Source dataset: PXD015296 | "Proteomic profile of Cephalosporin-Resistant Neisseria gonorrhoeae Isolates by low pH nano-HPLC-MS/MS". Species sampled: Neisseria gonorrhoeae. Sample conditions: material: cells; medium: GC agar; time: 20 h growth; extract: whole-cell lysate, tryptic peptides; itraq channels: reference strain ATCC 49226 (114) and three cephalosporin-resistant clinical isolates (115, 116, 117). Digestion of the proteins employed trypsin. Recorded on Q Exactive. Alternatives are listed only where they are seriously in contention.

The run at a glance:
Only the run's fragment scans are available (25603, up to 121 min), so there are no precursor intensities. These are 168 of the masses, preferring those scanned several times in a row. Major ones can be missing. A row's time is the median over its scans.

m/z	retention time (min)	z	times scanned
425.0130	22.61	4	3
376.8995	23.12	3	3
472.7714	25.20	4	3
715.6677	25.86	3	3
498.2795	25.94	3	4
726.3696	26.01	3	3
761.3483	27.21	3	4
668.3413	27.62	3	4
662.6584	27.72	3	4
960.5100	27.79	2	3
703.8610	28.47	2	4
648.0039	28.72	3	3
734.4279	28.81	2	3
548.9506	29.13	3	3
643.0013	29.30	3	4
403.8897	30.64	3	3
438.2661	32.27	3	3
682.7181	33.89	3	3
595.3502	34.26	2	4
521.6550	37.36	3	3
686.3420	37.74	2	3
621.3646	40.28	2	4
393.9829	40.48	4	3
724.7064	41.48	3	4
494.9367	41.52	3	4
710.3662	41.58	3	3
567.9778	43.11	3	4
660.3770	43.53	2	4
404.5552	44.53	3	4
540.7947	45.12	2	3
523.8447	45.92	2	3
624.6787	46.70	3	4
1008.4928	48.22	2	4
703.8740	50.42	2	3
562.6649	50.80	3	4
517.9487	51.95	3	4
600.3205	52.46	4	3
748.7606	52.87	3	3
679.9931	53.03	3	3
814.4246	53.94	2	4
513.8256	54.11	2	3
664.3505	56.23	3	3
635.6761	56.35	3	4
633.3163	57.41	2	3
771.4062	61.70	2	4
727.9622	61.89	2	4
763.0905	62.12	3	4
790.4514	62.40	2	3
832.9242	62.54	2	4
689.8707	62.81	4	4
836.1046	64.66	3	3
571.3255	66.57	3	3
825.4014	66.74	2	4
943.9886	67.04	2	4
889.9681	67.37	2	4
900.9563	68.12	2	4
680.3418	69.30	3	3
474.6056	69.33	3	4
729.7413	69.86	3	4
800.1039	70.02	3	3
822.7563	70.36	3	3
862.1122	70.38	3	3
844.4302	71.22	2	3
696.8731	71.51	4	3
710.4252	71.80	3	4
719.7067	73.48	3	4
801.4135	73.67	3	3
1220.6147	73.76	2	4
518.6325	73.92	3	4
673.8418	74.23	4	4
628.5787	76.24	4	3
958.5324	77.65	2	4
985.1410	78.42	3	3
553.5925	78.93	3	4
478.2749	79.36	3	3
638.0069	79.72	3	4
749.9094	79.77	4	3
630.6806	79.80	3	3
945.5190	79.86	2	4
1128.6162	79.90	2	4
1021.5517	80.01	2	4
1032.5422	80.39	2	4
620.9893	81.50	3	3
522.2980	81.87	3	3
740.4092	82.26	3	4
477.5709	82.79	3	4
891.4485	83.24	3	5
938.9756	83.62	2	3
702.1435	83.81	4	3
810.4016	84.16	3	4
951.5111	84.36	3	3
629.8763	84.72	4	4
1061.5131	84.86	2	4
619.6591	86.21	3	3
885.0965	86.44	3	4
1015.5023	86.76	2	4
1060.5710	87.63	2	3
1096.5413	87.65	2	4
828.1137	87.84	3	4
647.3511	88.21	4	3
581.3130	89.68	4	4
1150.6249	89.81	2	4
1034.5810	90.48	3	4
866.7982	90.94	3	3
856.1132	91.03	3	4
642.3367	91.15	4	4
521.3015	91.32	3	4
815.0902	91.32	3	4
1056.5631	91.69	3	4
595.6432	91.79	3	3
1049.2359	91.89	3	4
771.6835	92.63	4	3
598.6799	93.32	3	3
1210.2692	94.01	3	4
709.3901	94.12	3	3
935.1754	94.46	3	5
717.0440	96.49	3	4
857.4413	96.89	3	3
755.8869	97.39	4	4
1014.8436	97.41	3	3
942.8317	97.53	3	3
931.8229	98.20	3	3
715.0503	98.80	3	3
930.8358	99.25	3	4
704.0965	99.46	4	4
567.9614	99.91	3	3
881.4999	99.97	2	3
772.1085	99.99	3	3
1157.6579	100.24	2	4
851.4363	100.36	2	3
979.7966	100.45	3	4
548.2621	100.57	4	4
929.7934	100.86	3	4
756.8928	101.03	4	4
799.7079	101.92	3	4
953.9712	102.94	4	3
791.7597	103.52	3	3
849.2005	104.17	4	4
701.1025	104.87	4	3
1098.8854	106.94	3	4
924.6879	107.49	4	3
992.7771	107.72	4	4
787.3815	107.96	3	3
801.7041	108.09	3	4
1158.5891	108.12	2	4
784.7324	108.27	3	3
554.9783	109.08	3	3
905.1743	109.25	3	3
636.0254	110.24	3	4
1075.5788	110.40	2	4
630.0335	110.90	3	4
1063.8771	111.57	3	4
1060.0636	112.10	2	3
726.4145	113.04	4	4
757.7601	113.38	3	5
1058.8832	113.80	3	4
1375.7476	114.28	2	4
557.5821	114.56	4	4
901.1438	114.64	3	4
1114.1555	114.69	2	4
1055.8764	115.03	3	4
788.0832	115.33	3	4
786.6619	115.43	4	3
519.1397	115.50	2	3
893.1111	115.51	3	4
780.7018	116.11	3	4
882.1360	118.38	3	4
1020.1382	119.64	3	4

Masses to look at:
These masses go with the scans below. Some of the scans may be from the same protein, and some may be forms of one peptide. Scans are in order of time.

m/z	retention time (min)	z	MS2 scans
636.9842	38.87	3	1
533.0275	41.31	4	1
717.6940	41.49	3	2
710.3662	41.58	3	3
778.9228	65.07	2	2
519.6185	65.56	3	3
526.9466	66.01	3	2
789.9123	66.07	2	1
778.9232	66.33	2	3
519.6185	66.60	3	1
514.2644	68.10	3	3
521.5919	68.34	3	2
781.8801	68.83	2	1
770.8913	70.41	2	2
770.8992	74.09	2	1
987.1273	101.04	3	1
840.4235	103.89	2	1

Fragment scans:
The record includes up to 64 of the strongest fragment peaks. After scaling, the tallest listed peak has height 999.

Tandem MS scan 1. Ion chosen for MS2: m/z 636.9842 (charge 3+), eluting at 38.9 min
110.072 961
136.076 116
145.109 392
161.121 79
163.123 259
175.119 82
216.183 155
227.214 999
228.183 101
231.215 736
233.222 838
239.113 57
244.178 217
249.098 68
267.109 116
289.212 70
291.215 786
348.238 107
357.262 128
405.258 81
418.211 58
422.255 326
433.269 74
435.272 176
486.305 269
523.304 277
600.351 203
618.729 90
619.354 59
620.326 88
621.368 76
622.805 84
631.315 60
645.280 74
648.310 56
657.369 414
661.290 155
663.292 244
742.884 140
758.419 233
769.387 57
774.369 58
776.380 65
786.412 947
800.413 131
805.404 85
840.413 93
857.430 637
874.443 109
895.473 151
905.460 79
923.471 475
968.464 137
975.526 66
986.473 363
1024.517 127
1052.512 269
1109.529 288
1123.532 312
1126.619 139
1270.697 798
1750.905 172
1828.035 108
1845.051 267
Peptide: [+144.1021]-VLENGEHEGYNTMK[+144.1021]
Match confidence: 99%
From: 3-isopropylmalate dehydrogenase (leuB, Q5F8T6)
Peak annotations: immonium H (110.07), b6 (786.41), y1 (291.22), y6 (857.43), b7 (923.47), b5 (657.37), whole tag (145.11), y7 (986.47), y2 (422.26), y8 (1123.53), b9 (1109.53), y3 (523.30), b3 (486.31), b8 (1052.51), a6 (758.42), b1 (244.18), b4 (600.35), a1 (216.18), a7 (895.47), y7-H2O (968.46), y5 (800.41), b2 (357.26), a8 (1024.52), immonium Y (136.08), int(EH) (267.11), y6-NH3 (840.41), y4-NH3 (620.33), b7-H2O (905.46), int(EH-H2O) (249.10), parent-NH3^3 (631.32), int(EH-CO) (239.11), b6-NH3 (769.39)

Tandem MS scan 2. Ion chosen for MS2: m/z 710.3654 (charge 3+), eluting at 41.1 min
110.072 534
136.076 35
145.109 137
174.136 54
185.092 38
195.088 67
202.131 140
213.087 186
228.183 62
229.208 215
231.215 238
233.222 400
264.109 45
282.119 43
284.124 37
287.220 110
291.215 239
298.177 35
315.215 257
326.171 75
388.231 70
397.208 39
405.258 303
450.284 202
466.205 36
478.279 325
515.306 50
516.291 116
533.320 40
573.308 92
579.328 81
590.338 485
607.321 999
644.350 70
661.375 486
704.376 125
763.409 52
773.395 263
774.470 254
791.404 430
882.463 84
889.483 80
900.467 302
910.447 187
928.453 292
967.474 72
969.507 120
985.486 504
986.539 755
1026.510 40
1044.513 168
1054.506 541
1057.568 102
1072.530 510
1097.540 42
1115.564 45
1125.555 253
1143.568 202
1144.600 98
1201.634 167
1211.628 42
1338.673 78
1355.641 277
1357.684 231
Peptide: [+144.1021]-GLYEPSHGSAPDIAGQNK[+144.1021]
Match confidence: 99%
From: 3-isopropylmalate dehydrogenase (leuB, Q5F8T6)
Peak annotations: b4 (607.32), y8 (986.54), b9-H2O (1054.51), immonium H (110.07), b9 (1072.53), b8 (985.49), y5 (661.38), y4 (590.34), b6 (791.40), b3 (478.28), y2 (405.26), a7 (900.47), b7 (928.45), b12 (1355.64), b6-H2O (773.40), b2 (315.22), y6 (774.47), b10-H2O (1125.56), y1 (291.22), b10 (1143.57), a3 (450.28), b7-H2O (910.45), int(PD) (213.09), y11 (1201.63), b1 (202.13), whole tag (145.11), b5 (704.38), y8-NH3 (969.51), y3-NH3 (516.29), a2 (287.22), y9 (1057.57), y10 (1144.60), y4-NH3 (573.31), a4 (579.33), y7 (889.48), y12 (1338.67), int(PDI) (326.17), b8-H2O (967.47), y2-NH3 (388.23), y5-NH3 (644.35), int(HG) (195.09), a1 (174.14), a6 (763.41), y3-H2O (515.31), int(SHG-H2O) (264.11), a10 (1115.56), int(SHG) (282.12), y3 (533.32), int(APDI) (397.21), int(PS) (185.09), int(APD) (284.12), int(PSHGS) (466.21), immonium Y (136.08)

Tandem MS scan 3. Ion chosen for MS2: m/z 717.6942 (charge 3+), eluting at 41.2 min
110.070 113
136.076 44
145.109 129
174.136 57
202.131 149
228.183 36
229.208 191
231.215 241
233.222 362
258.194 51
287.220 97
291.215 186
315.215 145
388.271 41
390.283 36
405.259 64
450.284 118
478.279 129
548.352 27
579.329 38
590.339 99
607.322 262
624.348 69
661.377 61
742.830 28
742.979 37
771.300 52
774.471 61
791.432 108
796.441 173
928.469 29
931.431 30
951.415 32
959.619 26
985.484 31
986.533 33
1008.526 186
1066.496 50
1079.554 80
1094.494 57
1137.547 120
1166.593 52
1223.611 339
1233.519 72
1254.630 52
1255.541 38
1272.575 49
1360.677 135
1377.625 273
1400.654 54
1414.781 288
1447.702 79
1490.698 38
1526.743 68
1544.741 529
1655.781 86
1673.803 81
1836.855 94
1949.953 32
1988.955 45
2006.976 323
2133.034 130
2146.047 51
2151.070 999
Relative to scan 2, the neutral mass is about 21.99 Da heavier. Shared peaks include scan 2's b4, b7, b8, y1, y2, y4, y5 and y6. Shifted by that mass: scan 2's b12 to 1377.63, y8 to 1008.53, y9 to 1079.55, y10 to 1166.59, y11 to 1223.61.
Peptide: [+144.1021]-GLYEPSHGSAPDIAGQNK[+144.1021] and a sodium ion in place of a proton (+21.982 Da), position not fixed by the fragments
Match confidence: 90%
From: 3-isopropylmalate dehydrogenase (leuB, Q5F8T6)
Peak annotations: parent (2151.07), y14 (1544.74), y11 (1223.61), b12 (1377.63), b4 (607.32), y1 (291.22), y8 (1008.53), b1 (202.13), b2 (315.22), y12 (1360.68), whole tag (145.11), b3 (478.28), a3 (450.28), immonium H (110.07), y4 (590.34), a2 (287.22), y16 (1836.86), y15-H2O (1655.78), y15 (1673.80), y9 (1079.55), y13 (1447.70), y14-H2O (1526.74), y2 (405.26), y6 (774.47), y5 (661.38), a1 (174.14), y10 (1166.59), immonium Y (136.08), b13 (1490.70), a4 (579.33), y17 (1949.95), b8 (985.48), b7 (928.47)

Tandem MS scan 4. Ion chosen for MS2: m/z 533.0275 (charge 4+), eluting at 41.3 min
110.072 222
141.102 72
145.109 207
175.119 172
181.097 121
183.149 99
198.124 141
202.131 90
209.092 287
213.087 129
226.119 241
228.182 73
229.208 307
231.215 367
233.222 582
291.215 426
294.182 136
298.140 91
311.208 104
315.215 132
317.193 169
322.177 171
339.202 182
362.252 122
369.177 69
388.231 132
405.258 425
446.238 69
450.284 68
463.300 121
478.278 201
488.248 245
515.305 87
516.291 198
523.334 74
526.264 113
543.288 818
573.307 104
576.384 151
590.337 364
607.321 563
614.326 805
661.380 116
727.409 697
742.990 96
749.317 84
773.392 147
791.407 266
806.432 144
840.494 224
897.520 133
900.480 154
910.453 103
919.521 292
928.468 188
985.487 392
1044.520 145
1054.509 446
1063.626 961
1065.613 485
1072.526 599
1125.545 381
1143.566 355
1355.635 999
Same neutral mass as scan 2, in a different charge state and at about the same time. Shared peaks include scan 2's b8, b9, b10, b12, y1, y2, y4 and y5.
Peptide: [+144.1021]-GLYEPSHGSAPDIAGQNK[+144.1021]
Match confidence: 99%
From: 3-isopropylmalate dehydrogenase (leuB, Q5F8T6)
Peak annotations: b12 (1355.64), b9 (1072.53), b4 (607.32), b9-H2O (1054.51), y1 (291.22), y2 (405.26), b8 (985.49), b10-H2O (1125.55), y4 (590.34), b10 (1143.57), b6 (791.41), immonium H (110.07), whole tag (145.11), b3 (478.28), y3-NH3 (516.29), b7 (928.47), b6-H2O (773.39), a9 (1044.52), y2-NH3 (388.23), b2 (315.22), int(PD) (213.09), y5 (661.38), y4-NH3 (573.31), b7-H2O (910.45), b1 (202.13), y3-H2O (515.31), a3 (450.28)

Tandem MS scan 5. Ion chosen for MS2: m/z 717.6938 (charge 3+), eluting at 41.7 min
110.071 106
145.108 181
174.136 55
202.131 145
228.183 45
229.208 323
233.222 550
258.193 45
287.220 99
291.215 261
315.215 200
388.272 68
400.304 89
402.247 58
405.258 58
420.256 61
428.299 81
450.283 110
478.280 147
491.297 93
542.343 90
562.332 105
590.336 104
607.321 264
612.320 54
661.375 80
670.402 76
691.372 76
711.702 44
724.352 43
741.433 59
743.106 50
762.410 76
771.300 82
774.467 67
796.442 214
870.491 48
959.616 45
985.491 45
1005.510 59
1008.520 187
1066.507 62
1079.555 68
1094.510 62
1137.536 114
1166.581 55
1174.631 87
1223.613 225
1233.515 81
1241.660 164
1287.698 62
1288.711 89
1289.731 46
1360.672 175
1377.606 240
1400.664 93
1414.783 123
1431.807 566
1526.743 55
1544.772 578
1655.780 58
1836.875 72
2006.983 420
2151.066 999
Same precursor as scan 3. Recurring here: scan 3's y6, y8, y9, y10, y11, y12, y14 and y16.
Peptide: [+144.1021]-GLYEPSHGSAPDIAGQNK[+144.1021] with a sodium ion in place of a proton (+21.982 Da); the site is not settled
Match confidence: 90%
From: 3-isopropylmalate dehydrogenase (leuB, Q5F8T6)
Peak annotations: parent (2151.07), y14 (1544.77), b4 (607.32), y1 (291.22), b12 (1377.61), y11 (1223.61), b2 (315.22), y8 (1008.52), whole tag (145.11), y12 (1360.67), b3 (478.28), b1 (202.13), a3 (450.28), immonium H (110.07), y4 (590.34), a2 (287.22), y5 (661.38), y16 (1836.88), y9 (1079.56), y6 (774.47), y2 (405.26), y15-H2O (1655.78), y14-H2O (1526.74), a1 (174.14), y10 (1166.58), y11^2 (612.32), b8 (985.49), parent-H2O^3 (711.70), y13^2 (724.35)

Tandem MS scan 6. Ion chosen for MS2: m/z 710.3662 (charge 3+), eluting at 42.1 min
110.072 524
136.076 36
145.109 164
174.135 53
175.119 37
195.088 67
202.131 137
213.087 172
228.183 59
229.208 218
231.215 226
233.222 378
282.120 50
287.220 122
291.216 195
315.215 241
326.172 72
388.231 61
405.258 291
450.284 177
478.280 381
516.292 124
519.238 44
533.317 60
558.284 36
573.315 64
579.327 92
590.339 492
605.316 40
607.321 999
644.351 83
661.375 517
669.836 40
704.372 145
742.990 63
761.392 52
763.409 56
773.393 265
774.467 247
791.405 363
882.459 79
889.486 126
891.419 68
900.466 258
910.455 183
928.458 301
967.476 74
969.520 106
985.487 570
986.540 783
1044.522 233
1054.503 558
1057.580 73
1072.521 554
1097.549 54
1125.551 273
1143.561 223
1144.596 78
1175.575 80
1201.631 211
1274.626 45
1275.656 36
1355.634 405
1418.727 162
The same precursor as scan 2. Shared peaks include scan 2's y3, y4, y5, y6, y7, y8, y9 and y11.
Peptide: [+144.1021]-GLYEPSHGSAPDIAGQNK[+144.1021]
Match confidence: 99%
From: 3-isopropylmalate dehydrogenase (leuB, Q5F8T6)
Peak annotations: b4 (607.32), y8 (986.54), b8 (985.49), b9-H2O (1054.50), b9 (1072.52), immonium H (110.07), y5 (661.38), y4 (590.34), b12 (1355.63), b3 (478.28), b6 (791.41), b7 (928.46), y2 (405.26), b10-H2O (1125.55), b6-H2O (773.39), a7 (900.47), y6 (774.47), b2 (315.22), a9 (1044.52), b10 (1143.56), y11 (1201.63), y1 (291.22), b7-H2O (910.46), a3 (450.28), int(PD) (213.09), whole tag (145.11), b5 (704.37), b1 (202.13), y7 (889.49), y3-NH3 (516.29), a2 (287.22), y8-NH3 (969.52), a4 (579.33), y5-NH3 (644.35), b8-H2O (967.48), y9 (1057.58), int(PDI) (326.17), int(HG) (195.09), y4-NH3 (573.32), y2-NH3 (388.23), y3 (533.32), a6 (763.41), a1 (174.14), int(SHG) (282.12), immonium Y (136.08)

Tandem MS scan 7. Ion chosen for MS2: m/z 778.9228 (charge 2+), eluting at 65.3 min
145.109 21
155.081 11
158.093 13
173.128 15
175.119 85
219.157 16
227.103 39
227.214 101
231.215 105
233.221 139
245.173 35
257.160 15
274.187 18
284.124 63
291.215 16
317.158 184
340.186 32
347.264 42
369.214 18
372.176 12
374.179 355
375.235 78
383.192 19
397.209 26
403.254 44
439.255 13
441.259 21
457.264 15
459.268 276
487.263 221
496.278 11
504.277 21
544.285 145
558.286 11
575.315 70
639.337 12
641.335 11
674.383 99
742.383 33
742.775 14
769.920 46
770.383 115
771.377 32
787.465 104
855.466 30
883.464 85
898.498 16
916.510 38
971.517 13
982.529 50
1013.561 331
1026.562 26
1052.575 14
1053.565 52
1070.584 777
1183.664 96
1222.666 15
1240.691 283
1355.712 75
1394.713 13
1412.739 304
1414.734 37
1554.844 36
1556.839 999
Peptide: [+144.1021]-GDGIGPEIVAETVR
Match confidence: 99%
From: 3-isopropylmalate dehydrogenase (leuB, Q5F8T6)
Peak annotations: parent (1556.84), y10 (1070.58), b3 (374.18), y9 (1013.56), y12 (1240.69), a4 (459.27), b4 (487.26), b2 (317.16), b5 (544.29), b7 (770.38), y7 (787.47), y6 (674.38), y11 (1183.66), y1 (175.12), b8 (883.46), y3 (375.24), y13 (1355.71), y5 (575.32), int(GPE) (284.12), b10 (1053.57), b9 (982.53), parent-H2O^2 (769.92), int(PE) (227.10), y8 (916.51), a7 (742.38), int(PEI) (340.19), a8 (855.47), int(IGPE) (397.21), whole tag (145.11), y4 (504.28), y2 (274.19), y8-H2O (898.50), y2-NH3 (257.16), y10-H2O (1052.58), y1-NH3 (158.09), int(PEIV) (439.26), int(PEIVAE) (639.34), b6 (641.34), int(GP) (155.08), y5-NH3 (558.29)

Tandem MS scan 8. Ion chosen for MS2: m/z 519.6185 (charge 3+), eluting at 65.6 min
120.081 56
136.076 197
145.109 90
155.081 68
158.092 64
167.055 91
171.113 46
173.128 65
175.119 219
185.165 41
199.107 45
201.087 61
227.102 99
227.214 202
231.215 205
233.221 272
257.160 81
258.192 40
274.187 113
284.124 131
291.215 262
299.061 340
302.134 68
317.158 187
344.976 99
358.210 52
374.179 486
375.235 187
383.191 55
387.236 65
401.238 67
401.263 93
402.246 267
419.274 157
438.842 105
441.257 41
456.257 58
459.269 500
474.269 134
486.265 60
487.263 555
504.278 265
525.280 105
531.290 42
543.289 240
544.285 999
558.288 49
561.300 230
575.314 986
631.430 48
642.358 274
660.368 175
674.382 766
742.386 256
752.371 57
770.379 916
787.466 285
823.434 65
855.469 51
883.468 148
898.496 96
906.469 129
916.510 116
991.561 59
Same neutral mass as scan 7, in a different charge state and at about the same time. The peaks in common include that scan's y1, y2, y3, y4, y5, y6, y7 and y8.
Peptide: [+144.1021]-GDGIGPEIVAETVR
Match confidence: 99%
From: 3-isopropylmalate dehydrogenase (leuB, Q5F8T6)
Peak annotations: b5 (544.29), y5 (575.31), b7 (770.38), y6 (674.38), b4 (487.26), a4 (459.27), b3 (374.18), y7 (787.47), y4 (504.28), a7 (742.39), y1 (175.12), b2 (317.16), y3 (375.24), b8 (883.47), int(GPE) (284.12), y8 (916.51), y2 (274.19), int(PE) (227.10), y8-H2O (898.50), whole tag (145.11), y2-NH3 (257.16), int(GP) (155.08), int(AET) (302.13), y1-NH3 (158.09), int(AE) (201.09), y4-H2O (486.27), b7-H2O (752.37), y3-NH3 (358.21), a8 (855.47), y5-NH3 (558.29), int(GI) (171.11), int(PE-CO) (199.11)

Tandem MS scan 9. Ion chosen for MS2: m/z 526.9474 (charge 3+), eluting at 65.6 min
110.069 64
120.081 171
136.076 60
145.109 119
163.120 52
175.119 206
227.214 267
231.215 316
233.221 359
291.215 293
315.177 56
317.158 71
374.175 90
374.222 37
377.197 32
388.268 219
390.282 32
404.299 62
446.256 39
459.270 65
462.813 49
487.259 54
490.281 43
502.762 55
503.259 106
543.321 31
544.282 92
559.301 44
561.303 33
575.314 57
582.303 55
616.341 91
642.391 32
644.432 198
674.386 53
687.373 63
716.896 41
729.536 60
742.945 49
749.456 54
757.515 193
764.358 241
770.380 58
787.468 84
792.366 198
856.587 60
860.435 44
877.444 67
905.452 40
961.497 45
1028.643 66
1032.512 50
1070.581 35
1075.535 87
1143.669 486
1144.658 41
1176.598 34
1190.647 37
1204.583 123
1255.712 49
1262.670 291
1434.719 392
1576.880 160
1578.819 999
Against scan 8, the neutral mass is about 21.99 Da heavier. Shared peaks include scan 8's b2, b3, b4, b5, y1, y5, y6 and y7. Moved by the same mass: scan 8's b7 to 792.37, b8 to 905.45.
Peptide: [+144.1021]-GDGIGPEIVAETVR with a sodium ion in place of a proton (+21.982 Da); the site is not settled
Match confidence: 90%
From: 3-isopropylmalate dehydrogenase (leuB, Q5F8T6)
Peak annotations: parent (1578.82), y12 (1262.67), y1 (175.12), b7 (792.37), b11 (1204.58), whole tag (145.11), b5 (544.28), b3 (374.18), b10 (1075.54), y7 (787.47), b2 (317.16), a8 (877.44), a4 (459.27), y5 (575.31), b4 (487.26), y6 (674.39), b8 (905.45), a11 (1176.60)

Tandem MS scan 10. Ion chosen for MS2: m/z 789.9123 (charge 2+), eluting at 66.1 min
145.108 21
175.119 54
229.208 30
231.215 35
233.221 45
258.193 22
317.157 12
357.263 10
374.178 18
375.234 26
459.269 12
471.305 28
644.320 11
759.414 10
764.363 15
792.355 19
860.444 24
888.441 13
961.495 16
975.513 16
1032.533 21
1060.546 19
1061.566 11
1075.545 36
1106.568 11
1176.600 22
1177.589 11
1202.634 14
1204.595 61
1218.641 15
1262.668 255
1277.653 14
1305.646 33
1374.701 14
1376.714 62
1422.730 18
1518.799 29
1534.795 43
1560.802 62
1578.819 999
The same neutral mass as scan 9, at another charge. Recurring here: scan 9's b2, b3, b7, b10, b11, y1 and y12.
Peptide: [+144.1021]-GDGIGPEIVAETVR, carrying a sodium ion in place of a proton (+21.982 Da) at an undetermined site
Match confidence: 90%
From: 3-isopropylmalate dehydrogenase (leuB, Q5F8T6)
Peak annotations: parent (1578.82), y12 (1262.67), b11 (1204.60), y1 (175.12), b10 (1075.55), b12 (1305.65), y3 (375.23), a11 (1176.60), whole tag (145.11), b7 (792.36), b3 (374.18), a7 (764.36), b2 (317.16)

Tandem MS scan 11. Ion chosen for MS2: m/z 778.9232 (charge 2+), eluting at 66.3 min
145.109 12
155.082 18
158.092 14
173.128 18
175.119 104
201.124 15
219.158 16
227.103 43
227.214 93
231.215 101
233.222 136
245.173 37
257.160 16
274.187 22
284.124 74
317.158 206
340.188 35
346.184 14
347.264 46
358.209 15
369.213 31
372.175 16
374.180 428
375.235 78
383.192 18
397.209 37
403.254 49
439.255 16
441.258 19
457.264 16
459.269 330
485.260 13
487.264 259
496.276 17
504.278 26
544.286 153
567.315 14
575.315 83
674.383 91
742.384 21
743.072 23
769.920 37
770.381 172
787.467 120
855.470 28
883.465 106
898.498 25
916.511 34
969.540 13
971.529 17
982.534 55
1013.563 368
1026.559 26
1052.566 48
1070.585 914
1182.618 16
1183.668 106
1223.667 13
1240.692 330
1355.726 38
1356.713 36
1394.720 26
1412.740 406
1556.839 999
Same precursor as scan 7. Shared peaks include scan 7's y6, y7, y8, y9, y10, y11, y12 and y13.
Peptide: [+144.1021]-GDGIGPEIVAETVR
Match confidence: 99%
From: 3-isopropylmalate dehydrogenase (leuB, Q5F8T6)
Peak annotations: parent (1556.84), y10 (1070.59), b3 (374.18), y9 (1013.56), a4 (459.27), y12 (1240.69), b4 (487.26), b2 (317.16), b7 (770.38), b5 (544.29), y7 (787.47), y11 (1183.67), b8 (883.47), y1 (175.12), y6 (674.38), y5 (575.32), y3 (375.24), int(GPE) (284.12), b9 (982.53), y10-H2O (1052.57), int(PE) (227.10), y13 (1355.73), int(IGPE) (397.21), parent-H2O^2 (769.92), int(PEI) (340.19), y8 (916.51), a8 (855.47), y4 (504.28), y8-H2O (898.50), y2 (274.19), a7 (742.38), int(GP) (155.08), int(TV-CO) (173.13), y2-NH3 (257.16), b11 (1182.62), int(PEIV) (439.26), y3-NH3 (358.21), int(TV) (201.12), a3 (346.18), y1-NH3 (158.09), y12-NH3 (1223.67), whole tag (145.11)

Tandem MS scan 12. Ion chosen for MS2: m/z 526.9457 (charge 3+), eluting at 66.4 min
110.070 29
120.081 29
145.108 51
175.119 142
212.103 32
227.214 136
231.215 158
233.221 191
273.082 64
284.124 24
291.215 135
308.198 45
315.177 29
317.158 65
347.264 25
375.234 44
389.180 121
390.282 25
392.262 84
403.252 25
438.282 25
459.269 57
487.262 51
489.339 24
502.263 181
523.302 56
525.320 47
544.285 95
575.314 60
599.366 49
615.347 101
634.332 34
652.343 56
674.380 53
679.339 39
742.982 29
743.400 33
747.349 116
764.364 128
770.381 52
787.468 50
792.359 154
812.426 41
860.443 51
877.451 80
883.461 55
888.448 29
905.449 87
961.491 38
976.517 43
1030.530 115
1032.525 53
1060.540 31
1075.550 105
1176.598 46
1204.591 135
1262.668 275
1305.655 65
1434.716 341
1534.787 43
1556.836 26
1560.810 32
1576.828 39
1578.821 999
The same precursor as scan 9. The peaks in common include scan 9's b8, b10, b11, y1, y5, y6, y7 and y12.
Peptide: [+144.1021]-GDGIGPEIVAETVR and a sodium ion in place of a proton (+21.982 Da), position not fixed by the fragments
Match confidence: 90%
From: 3-isopropylmalate dehydrogenase (leuB, Q5F8T6)
Peak annotations: parent (1578.82), y12 (1262.67), b7 (792.36), y1 (175.12), b11 (1204.59), a7 (764.36), b10 (1075.55), b5 (544.29), b8 (905.45), a8 (877.45), b2 (317.16), b12 (1305.66), y5 (575.31), a4 (459.27), y6 (674.38), whole tag (145.11), b4 (487.26), y7 (787.47), a11 (1176.60), y3 (375.23)

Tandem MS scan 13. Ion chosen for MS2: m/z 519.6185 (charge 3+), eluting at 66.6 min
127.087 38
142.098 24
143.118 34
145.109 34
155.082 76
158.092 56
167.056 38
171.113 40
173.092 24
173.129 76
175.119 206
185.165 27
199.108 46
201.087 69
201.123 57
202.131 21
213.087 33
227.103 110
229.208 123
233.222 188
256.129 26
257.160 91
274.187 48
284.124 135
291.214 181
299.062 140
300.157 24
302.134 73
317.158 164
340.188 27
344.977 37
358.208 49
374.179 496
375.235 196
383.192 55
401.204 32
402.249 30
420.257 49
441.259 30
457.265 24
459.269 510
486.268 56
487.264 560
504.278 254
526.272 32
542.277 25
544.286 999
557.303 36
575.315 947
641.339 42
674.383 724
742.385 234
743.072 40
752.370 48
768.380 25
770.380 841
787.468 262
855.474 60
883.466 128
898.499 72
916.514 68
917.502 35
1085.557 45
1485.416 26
The same precursor as scan 8. Recurring here: scan 8's y1, y2, y3, y4, y5, y6, y7 and y8.
Peptide: [+144.1021]-GDGIGPEIVAETVR
Match confidence: 99%
From: 3-isopropylmalate dehydrogenase (leuB, Q5F8T6)
Peak annotations: b5 (544.29), y5 (575.32), b7 (770.38), y6 (674.38), b4 (487.26), a4 (459.27), b3 (374.18), y7 (787.47), y4 (504.28), a7 (742.39), y1 (175.12), y3 (375.24), b2 (317.16), int(GPE) (284.12), b8 (883.47), int(PE) (227.10), y2-NH3 (257.16), int(TV-CO) (173.13), int(GP) (155.08), int(AET) (302.13), y8-H2O (898.50), int(AE) (201.09), y8 (916.51), a8 (855.47), int(TV) (201.12), y1-NH3 (158.09), y4-H2O (486.27), y3-NH3 (358.21), y2 (274.19), b7-H2O (752.37), int(PE-CO) (199.11), b6 (641.34), int(GI) (171.11), int(GP-CO) (127.09), y5-H2O (557.30), int(GI-CO) (143.12), whole tag (145.11), int(VAET) (401.20), b5-H2O (526.27), int(PEI) (340.19), int(AE-CO) (173.09), int(VAE) (300.16), b1 (202.13)

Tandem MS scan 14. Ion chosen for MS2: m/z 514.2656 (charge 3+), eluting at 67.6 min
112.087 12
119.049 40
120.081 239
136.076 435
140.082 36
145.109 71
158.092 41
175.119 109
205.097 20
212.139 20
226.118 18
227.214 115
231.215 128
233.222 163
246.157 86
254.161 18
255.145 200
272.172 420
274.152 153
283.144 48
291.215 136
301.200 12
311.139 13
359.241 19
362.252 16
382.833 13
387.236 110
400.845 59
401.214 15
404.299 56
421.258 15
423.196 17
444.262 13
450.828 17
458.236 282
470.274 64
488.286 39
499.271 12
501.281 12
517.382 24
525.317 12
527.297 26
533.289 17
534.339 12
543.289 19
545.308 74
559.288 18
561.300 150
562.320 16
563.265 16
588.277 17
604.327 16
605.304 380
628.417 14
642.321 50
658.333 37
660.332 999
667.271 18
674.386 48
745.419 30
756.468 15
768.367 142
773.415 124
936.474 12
Peptide: [+144.1021]-ELTGDIYFGEPR
Match confidence: 99%
From: 3-isopropylmalate dehydrogenase (leuB, Q5F8T6)
Peak annotations: b5 (660.33), immonium Y (136.08), y2 (272.17), y5 (605.30), y4 (458.24), immonium F (120.08), y2-NH3 (255.15), b1 (274.15), y6 (768.37), b6 (773.42), b2 (387.24), y1 (175.12), a1 (246.16), b4 (545.31), whole tag (145.11), b3-H2O (470.27), b5-H2O (642.32), int(YF-CO) (283.14), y1-NH3 (158.09), b3 (488.29), a6 (745.42), b4-H2O (527.30), int(FG) (205.10), a2 (359.24), y2-H2O (254.16), y5-NH3 (588.28), y3 (401.21), int(YF) (311.14), b7 (936.47), immonium R-NH3 (112.09)

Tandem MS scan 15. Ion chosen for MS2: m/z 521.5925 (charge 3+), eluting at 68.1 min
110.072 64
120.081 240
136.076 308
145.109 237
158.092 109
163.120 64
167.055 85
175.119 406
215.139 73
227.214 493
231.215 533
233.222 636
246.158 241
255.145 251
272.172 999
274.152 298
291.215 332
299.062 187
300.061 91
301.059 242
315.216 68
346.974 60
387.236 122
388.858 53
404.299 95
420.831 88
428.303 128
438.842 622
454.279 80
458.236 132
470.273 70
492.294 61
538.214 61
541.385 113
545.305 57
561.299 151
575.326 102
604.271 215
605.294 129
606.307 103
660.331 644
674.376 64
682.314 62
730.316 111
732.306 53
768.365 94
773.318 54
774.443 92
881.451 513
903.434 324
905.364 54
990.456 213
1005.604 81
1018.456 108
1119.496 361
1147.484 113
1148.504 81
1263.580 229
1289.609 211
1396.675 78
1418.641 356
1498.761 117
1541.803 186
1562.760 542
Compared with scan 14, the neutral mass is about 21.98 Da heavier. Recurring here: that scan's b1, b2, b4, y1, y2, y4 and y6. Shifted by that mass: scan 14's b5 to 682.31.
Peptide: [+144.1021]-ELTGDIYFGEPR and a sodium ion in place of a proton (+21.982 Da), position not fixed by the fragments
Match confidence: 90%
From: 3-isopropylmalate dehydrogenase (leuB, Q5F8T6)
Peak annotations: y2 (272.17), parent (1562.76), y7 (881.45), y1 (175.12), immonium Y (136.08), b1 (274.15), y2-NH3 (255.15), a1 (246.16), immonium F (120.08), whole tag (145.11), y11 (1289.61), y4 (458.24), b2 (387.24), y1-NH3 (158.09), y8 (1018.46), y6 (768.37), b3-H2O (470.27), b5 (682.31), b4 (545.31)

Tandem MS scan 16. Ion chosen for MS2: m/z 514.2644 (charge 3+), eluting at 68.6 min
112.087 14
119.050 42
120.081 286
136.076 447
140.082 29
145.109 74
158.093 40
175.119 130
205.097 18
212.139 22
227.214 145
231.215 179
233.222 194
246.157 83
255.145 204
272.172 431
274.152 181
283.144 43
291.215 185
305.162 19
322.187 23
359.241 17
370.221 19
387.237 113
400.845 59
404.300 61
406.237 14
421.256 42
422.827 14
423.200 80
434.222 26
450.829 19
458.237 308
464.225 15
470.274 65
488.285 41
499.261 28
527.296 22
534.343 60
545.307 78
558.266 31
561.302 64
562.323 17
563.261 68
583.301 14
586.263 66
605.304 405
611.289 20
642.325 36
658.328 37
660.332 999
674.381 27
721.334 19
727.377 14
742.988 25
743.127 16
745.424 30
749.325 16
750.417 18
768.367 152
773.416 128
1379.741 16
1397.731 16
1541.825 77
The same precursor as scan 14. The peaks in common include scan 14's b4, b5, b6, y1, y2, y4, y5 and y6.
Peptide: [+144.1021]-ELTGDIYFGEPR
Match confidence: 99%
From: 3-isopropylmalate dehydrogenase (leuB, Q5F8T6)
Peak annotations: b5 (660.33), immonium Y (136.08), y2 (272.17), y5 (605.30), y4 (458.24), immonium F (120.08), y2-NH3 (255.15), b1 (274.15), y6 (768.37), y1 (175.12), b6 (773.42), b2 (387.24), a1 (246.16), b4 (545.31), whole tag (145.11), b3-H2O (470.27), b3 (488.29), y1-NH3 (158.09), b5-H2O (642.33), a6 (745.42), b4-H2O (527.30), int(FG) (205.10), a2 (359.24), immonium R-NH3 (112.09)

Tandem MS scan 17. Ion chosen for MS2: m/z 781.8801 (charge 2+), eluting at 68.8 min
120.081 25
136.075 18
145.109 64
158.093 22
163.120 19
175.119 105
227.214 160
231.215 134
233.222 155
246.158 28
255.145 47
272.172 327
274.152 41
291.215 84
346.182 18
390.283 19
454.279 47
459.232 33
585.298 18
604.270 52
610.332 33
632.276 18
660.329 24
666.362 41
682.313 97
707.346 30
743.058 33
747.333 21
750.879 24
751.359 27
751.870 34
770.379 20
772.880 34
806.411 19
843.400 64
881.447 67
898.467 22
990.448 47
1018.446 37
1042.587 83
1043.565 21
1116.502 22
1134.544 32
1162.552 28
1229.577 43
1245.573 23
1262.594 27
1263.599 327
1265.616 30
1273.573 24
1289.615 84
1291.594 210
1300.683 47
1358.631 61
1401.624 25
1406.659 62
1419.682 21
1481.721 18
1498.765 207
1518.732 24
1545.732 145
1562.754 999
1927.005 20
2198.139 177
Same neutral mass as scan 15, at another charge. Shared peaks include that scan's b1, b5, y1, y2, y7 and y11.
Peptide: [+144.1021]-ELTGDIYFGEPR, carrying a sodium ion in place of a proton (+21.982 Da) at an undetermined site
Match confidence: 90%
From: 3-isopropylmalate dehydrogenase (leuB, Q5F8T6)
Peak annotations: parent (1562.75), y2 (272.17), a10 (1263.60), b10 (1291.59), y1 (175.12), b5 (682.31), y11 (1289.62), y7 (881.45), whole tag (145.11), y2-NH3 (255.15), b1 (274.15), parent-H2O^2 (772.88), b9 (1162.55), a1 (246.16), immonium F (120.08), b10-H2O (1273.57), y1-NH3 (158.09), immonium Y (136.08)

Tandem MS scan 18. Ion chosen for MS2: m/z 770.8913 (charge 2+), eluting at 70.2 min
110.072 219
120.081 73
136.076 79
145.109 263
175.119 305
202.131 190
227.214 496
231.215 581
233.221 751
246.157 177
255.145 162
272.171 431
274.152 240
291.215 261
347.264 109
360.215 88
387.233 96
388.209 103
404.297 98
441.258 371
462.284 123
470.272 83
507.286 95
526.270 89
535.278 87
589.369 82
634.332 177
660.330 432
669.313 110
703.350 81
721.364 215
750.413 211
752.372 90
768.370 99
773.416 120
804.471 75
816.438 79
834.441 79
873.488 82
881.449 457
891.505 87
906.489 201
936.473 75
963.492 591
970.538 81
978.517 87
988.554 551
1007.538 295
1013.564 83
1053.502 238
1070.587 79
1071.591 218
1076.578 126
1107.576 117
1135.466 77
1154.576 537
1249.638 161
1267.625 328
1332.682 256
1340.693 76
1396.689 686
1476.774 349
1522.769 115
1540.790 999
The same neutral mass as scan 16, at another charge, but 2 min later. Recurring here: that scan's b1, b2, b5, b6, y1, y2 and y6.
Peptide: [+144.1021]-ELTGDIYFGEPR
Match confidence: 99%
From: 3-isopropylmalate dehydrogenase (leuB, Q5F8T6)
Peak annotations: y7 (881.45), b5 (660.33), y2 (272.17), y11 (1267.63), y1 (175.12), whole tag (145.11), b1 (274.15), y9 (1053.50), a1 (246.16), y2-NH3 (255.15), y11-H2O (1249.64), b6 (773.42), y6 (768.37), b2 (387.23), b3-H2O (470.27), immonium Y (136.08), b7 (936.47), immonium F (120.08)

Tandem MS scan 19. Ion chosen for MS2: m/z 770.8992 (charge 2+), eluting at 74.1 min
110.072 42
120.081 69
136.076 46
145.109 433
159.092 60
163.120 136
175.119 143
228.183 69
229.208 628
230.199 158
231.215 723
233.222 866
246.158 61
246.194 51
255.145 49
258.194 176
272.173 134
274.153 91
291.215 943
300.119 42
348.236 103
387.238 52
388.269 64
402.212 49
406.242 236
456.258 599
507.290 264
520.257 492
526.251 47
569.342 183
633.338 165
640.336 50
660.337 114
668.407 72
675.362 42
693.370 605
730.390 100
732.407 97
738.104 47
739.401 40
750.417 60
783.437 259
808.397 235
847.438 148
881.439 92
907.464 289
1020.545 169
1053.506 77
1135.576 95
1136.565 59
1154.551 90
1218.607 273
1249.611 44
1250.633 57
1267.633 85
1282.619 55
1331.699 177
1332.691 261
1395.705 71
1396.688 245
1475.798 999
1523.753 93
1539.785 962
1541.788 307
Peptide: [+144.1021]-LM[+15.9949]DIVDWTDK[+144.1021] with an M+1 precursor
Match confidence: 90%
Peak annotations: y1 (291.22), y4 (693.37), b3-CH4SO (456.26), b3 (520.26), whole tag (145.11), y6 (907.46), y9-CH4SO (1218.61), y3 (507.29), b6-CH4SO (783.44), y2 (406.24), y5 (808.40), b4-CH4SO (569.34), b1 (258.19), y7 (1020.55), b4 (633.34), a1 (230.20), b6 (847.44), b5 (732.41), y8 (1135.58), b5-CH4SO (668.41), immonium W (159.09), y9 (1282.62), y4-H2O (675.36)

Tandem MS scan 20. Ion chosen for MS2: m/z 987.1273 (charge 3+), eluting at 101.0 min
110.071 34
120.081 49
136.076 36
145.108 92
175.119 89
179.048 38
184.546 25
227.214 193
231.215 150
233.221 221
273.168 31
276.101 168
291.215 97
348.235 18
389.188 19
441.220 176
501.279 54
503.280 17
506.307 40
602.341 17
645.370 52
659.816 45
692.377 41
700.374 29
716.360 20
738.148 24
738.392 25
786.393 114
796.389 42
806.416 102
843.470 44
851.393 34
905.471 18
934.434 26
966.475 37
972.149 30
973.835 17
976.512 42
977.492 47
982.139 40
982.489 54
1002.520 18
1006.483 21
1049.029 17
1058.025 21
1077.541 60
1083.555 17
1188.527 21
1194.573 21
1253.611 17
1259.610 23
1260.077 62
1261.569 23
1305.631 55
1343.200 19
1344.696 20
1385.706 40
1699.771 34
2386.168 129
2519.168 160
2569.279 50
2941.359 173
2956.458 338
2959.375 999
Peptide: none found

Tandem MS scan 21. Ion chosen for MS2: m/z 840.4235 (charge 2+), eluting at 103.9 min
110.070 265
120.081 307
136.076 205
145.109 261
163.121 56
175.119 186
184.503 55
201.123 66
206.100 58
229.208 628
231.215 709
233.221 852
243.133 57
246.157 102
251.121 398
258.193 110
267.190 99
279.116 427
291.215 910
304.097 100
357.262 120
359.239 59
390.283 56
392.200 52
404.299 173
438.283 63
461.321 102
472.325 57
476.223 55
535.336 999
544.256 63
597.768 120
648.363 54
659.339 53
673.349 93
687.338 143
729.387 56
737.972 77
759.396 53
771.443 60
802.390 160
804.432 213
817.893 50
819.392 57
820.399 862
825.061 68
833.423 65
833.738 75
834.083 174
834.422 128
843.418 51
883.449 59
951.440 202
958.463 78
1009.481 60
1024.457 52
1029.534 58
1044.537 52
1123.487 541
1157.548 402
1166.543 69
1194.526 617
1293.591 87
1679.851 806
Peptide: [+144.1021]-LVSC[+57.0215]SEMGDAVLAAL
Match confidence: 80%
Could also be: something else (20%)
From: 3-isopropylmalate dehydrogenase (leuB, Q5F8T6), if the peptide is right
Peak annotations: b6 (820.40), parent (1679.85), b10 (1194.53), b9 (1123.49), whole tag (145.11), b7 (951.44), b6-H2O (802.39), b2 (357.26), b1 (258.19), int(MGD) (304.10), b5-H2O (673.35), b11 (1293.59)

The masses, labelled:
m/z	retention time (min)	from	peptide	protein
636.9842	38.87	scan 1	[+144.1021]-VLENGEHEGYNTMK[+144.1021]	leuB
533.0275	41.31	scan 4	[+144.1021]-GLYEPSHGSAPDIAGQNK[+144.1021]	leuB
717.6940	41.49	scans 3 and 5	[+144.1021]-GLYEPSHGSAPDIAGQNK[+144.1021] and a sodium ion in place of a proton (+21.982 Da), position not fixed by the fragments	leuB
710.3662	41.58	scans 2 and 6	[+144.1021]-GLYEPSHGSAPDIAGQNK[+144.1021]	leuB
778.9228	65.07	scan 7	[+144.1021]-GDGIGPEIVAETVR	leuB
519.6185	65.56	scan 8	[+144.1021]-GDGIGPEIVAETVR	leuB
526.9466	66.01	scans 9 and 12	[+144.1021]-GDGIGPEIVAETVR plus a sodium ion in place of a proton (+21.982 Da), site not determined	leuB
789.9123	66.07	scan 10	[+144.1021]-GDGIGPEIVAETVR, carrying a sodium ion in place of a proton (+21.982 Da) at an undetermined site	leuB
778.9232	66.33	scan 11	[+144.1021]-GDGIGPEIVAETVR	leuB
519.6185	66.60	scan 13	[+144.1021]-GDGIGPEIVAETVR	leuB
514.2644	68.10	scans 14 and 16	[+144.1021]-ELTGDIYFGEPR	leuB
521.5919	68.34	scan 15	[+144.1021]-ELTGDIYFGEPR with a sodium ion in place of a proton (+21.982 Da); the site is not settled	leuB
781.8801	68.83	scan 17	[+144.1021]-ELTGDIYFGEPR and a sodium ion in place of a proton (+21.982 Da), position not fixed by the fragments	leuB
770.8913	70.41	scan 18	[+144.1021]-ELTGDIYFGEPR	leuB
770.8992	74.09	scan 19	[+144.1021]-LM[+15.9949]DIVDWTDK[+144.1021] with an M+1 precursor	-
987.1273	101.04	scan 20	unknown	-
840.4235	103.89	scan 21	[+144.1021]-LVSC[+57.0215]SEMGDAVLAAL (uncertain)	leuB, if the peptide is right

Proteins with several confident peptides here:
- Scans 1, 2, 3, 4, 5, 6, 7, 8, 9, 10, 11, 12, 13, 14, 15, 16, 17 and 18: 4 peptides of 3-isopropylmalate dehydrogenase (leuB, Q5F8T6). These scans cover residues 10-23, 134-145, 149-162 and 274-291 of its 356 residues. Scan 21 may belong here too.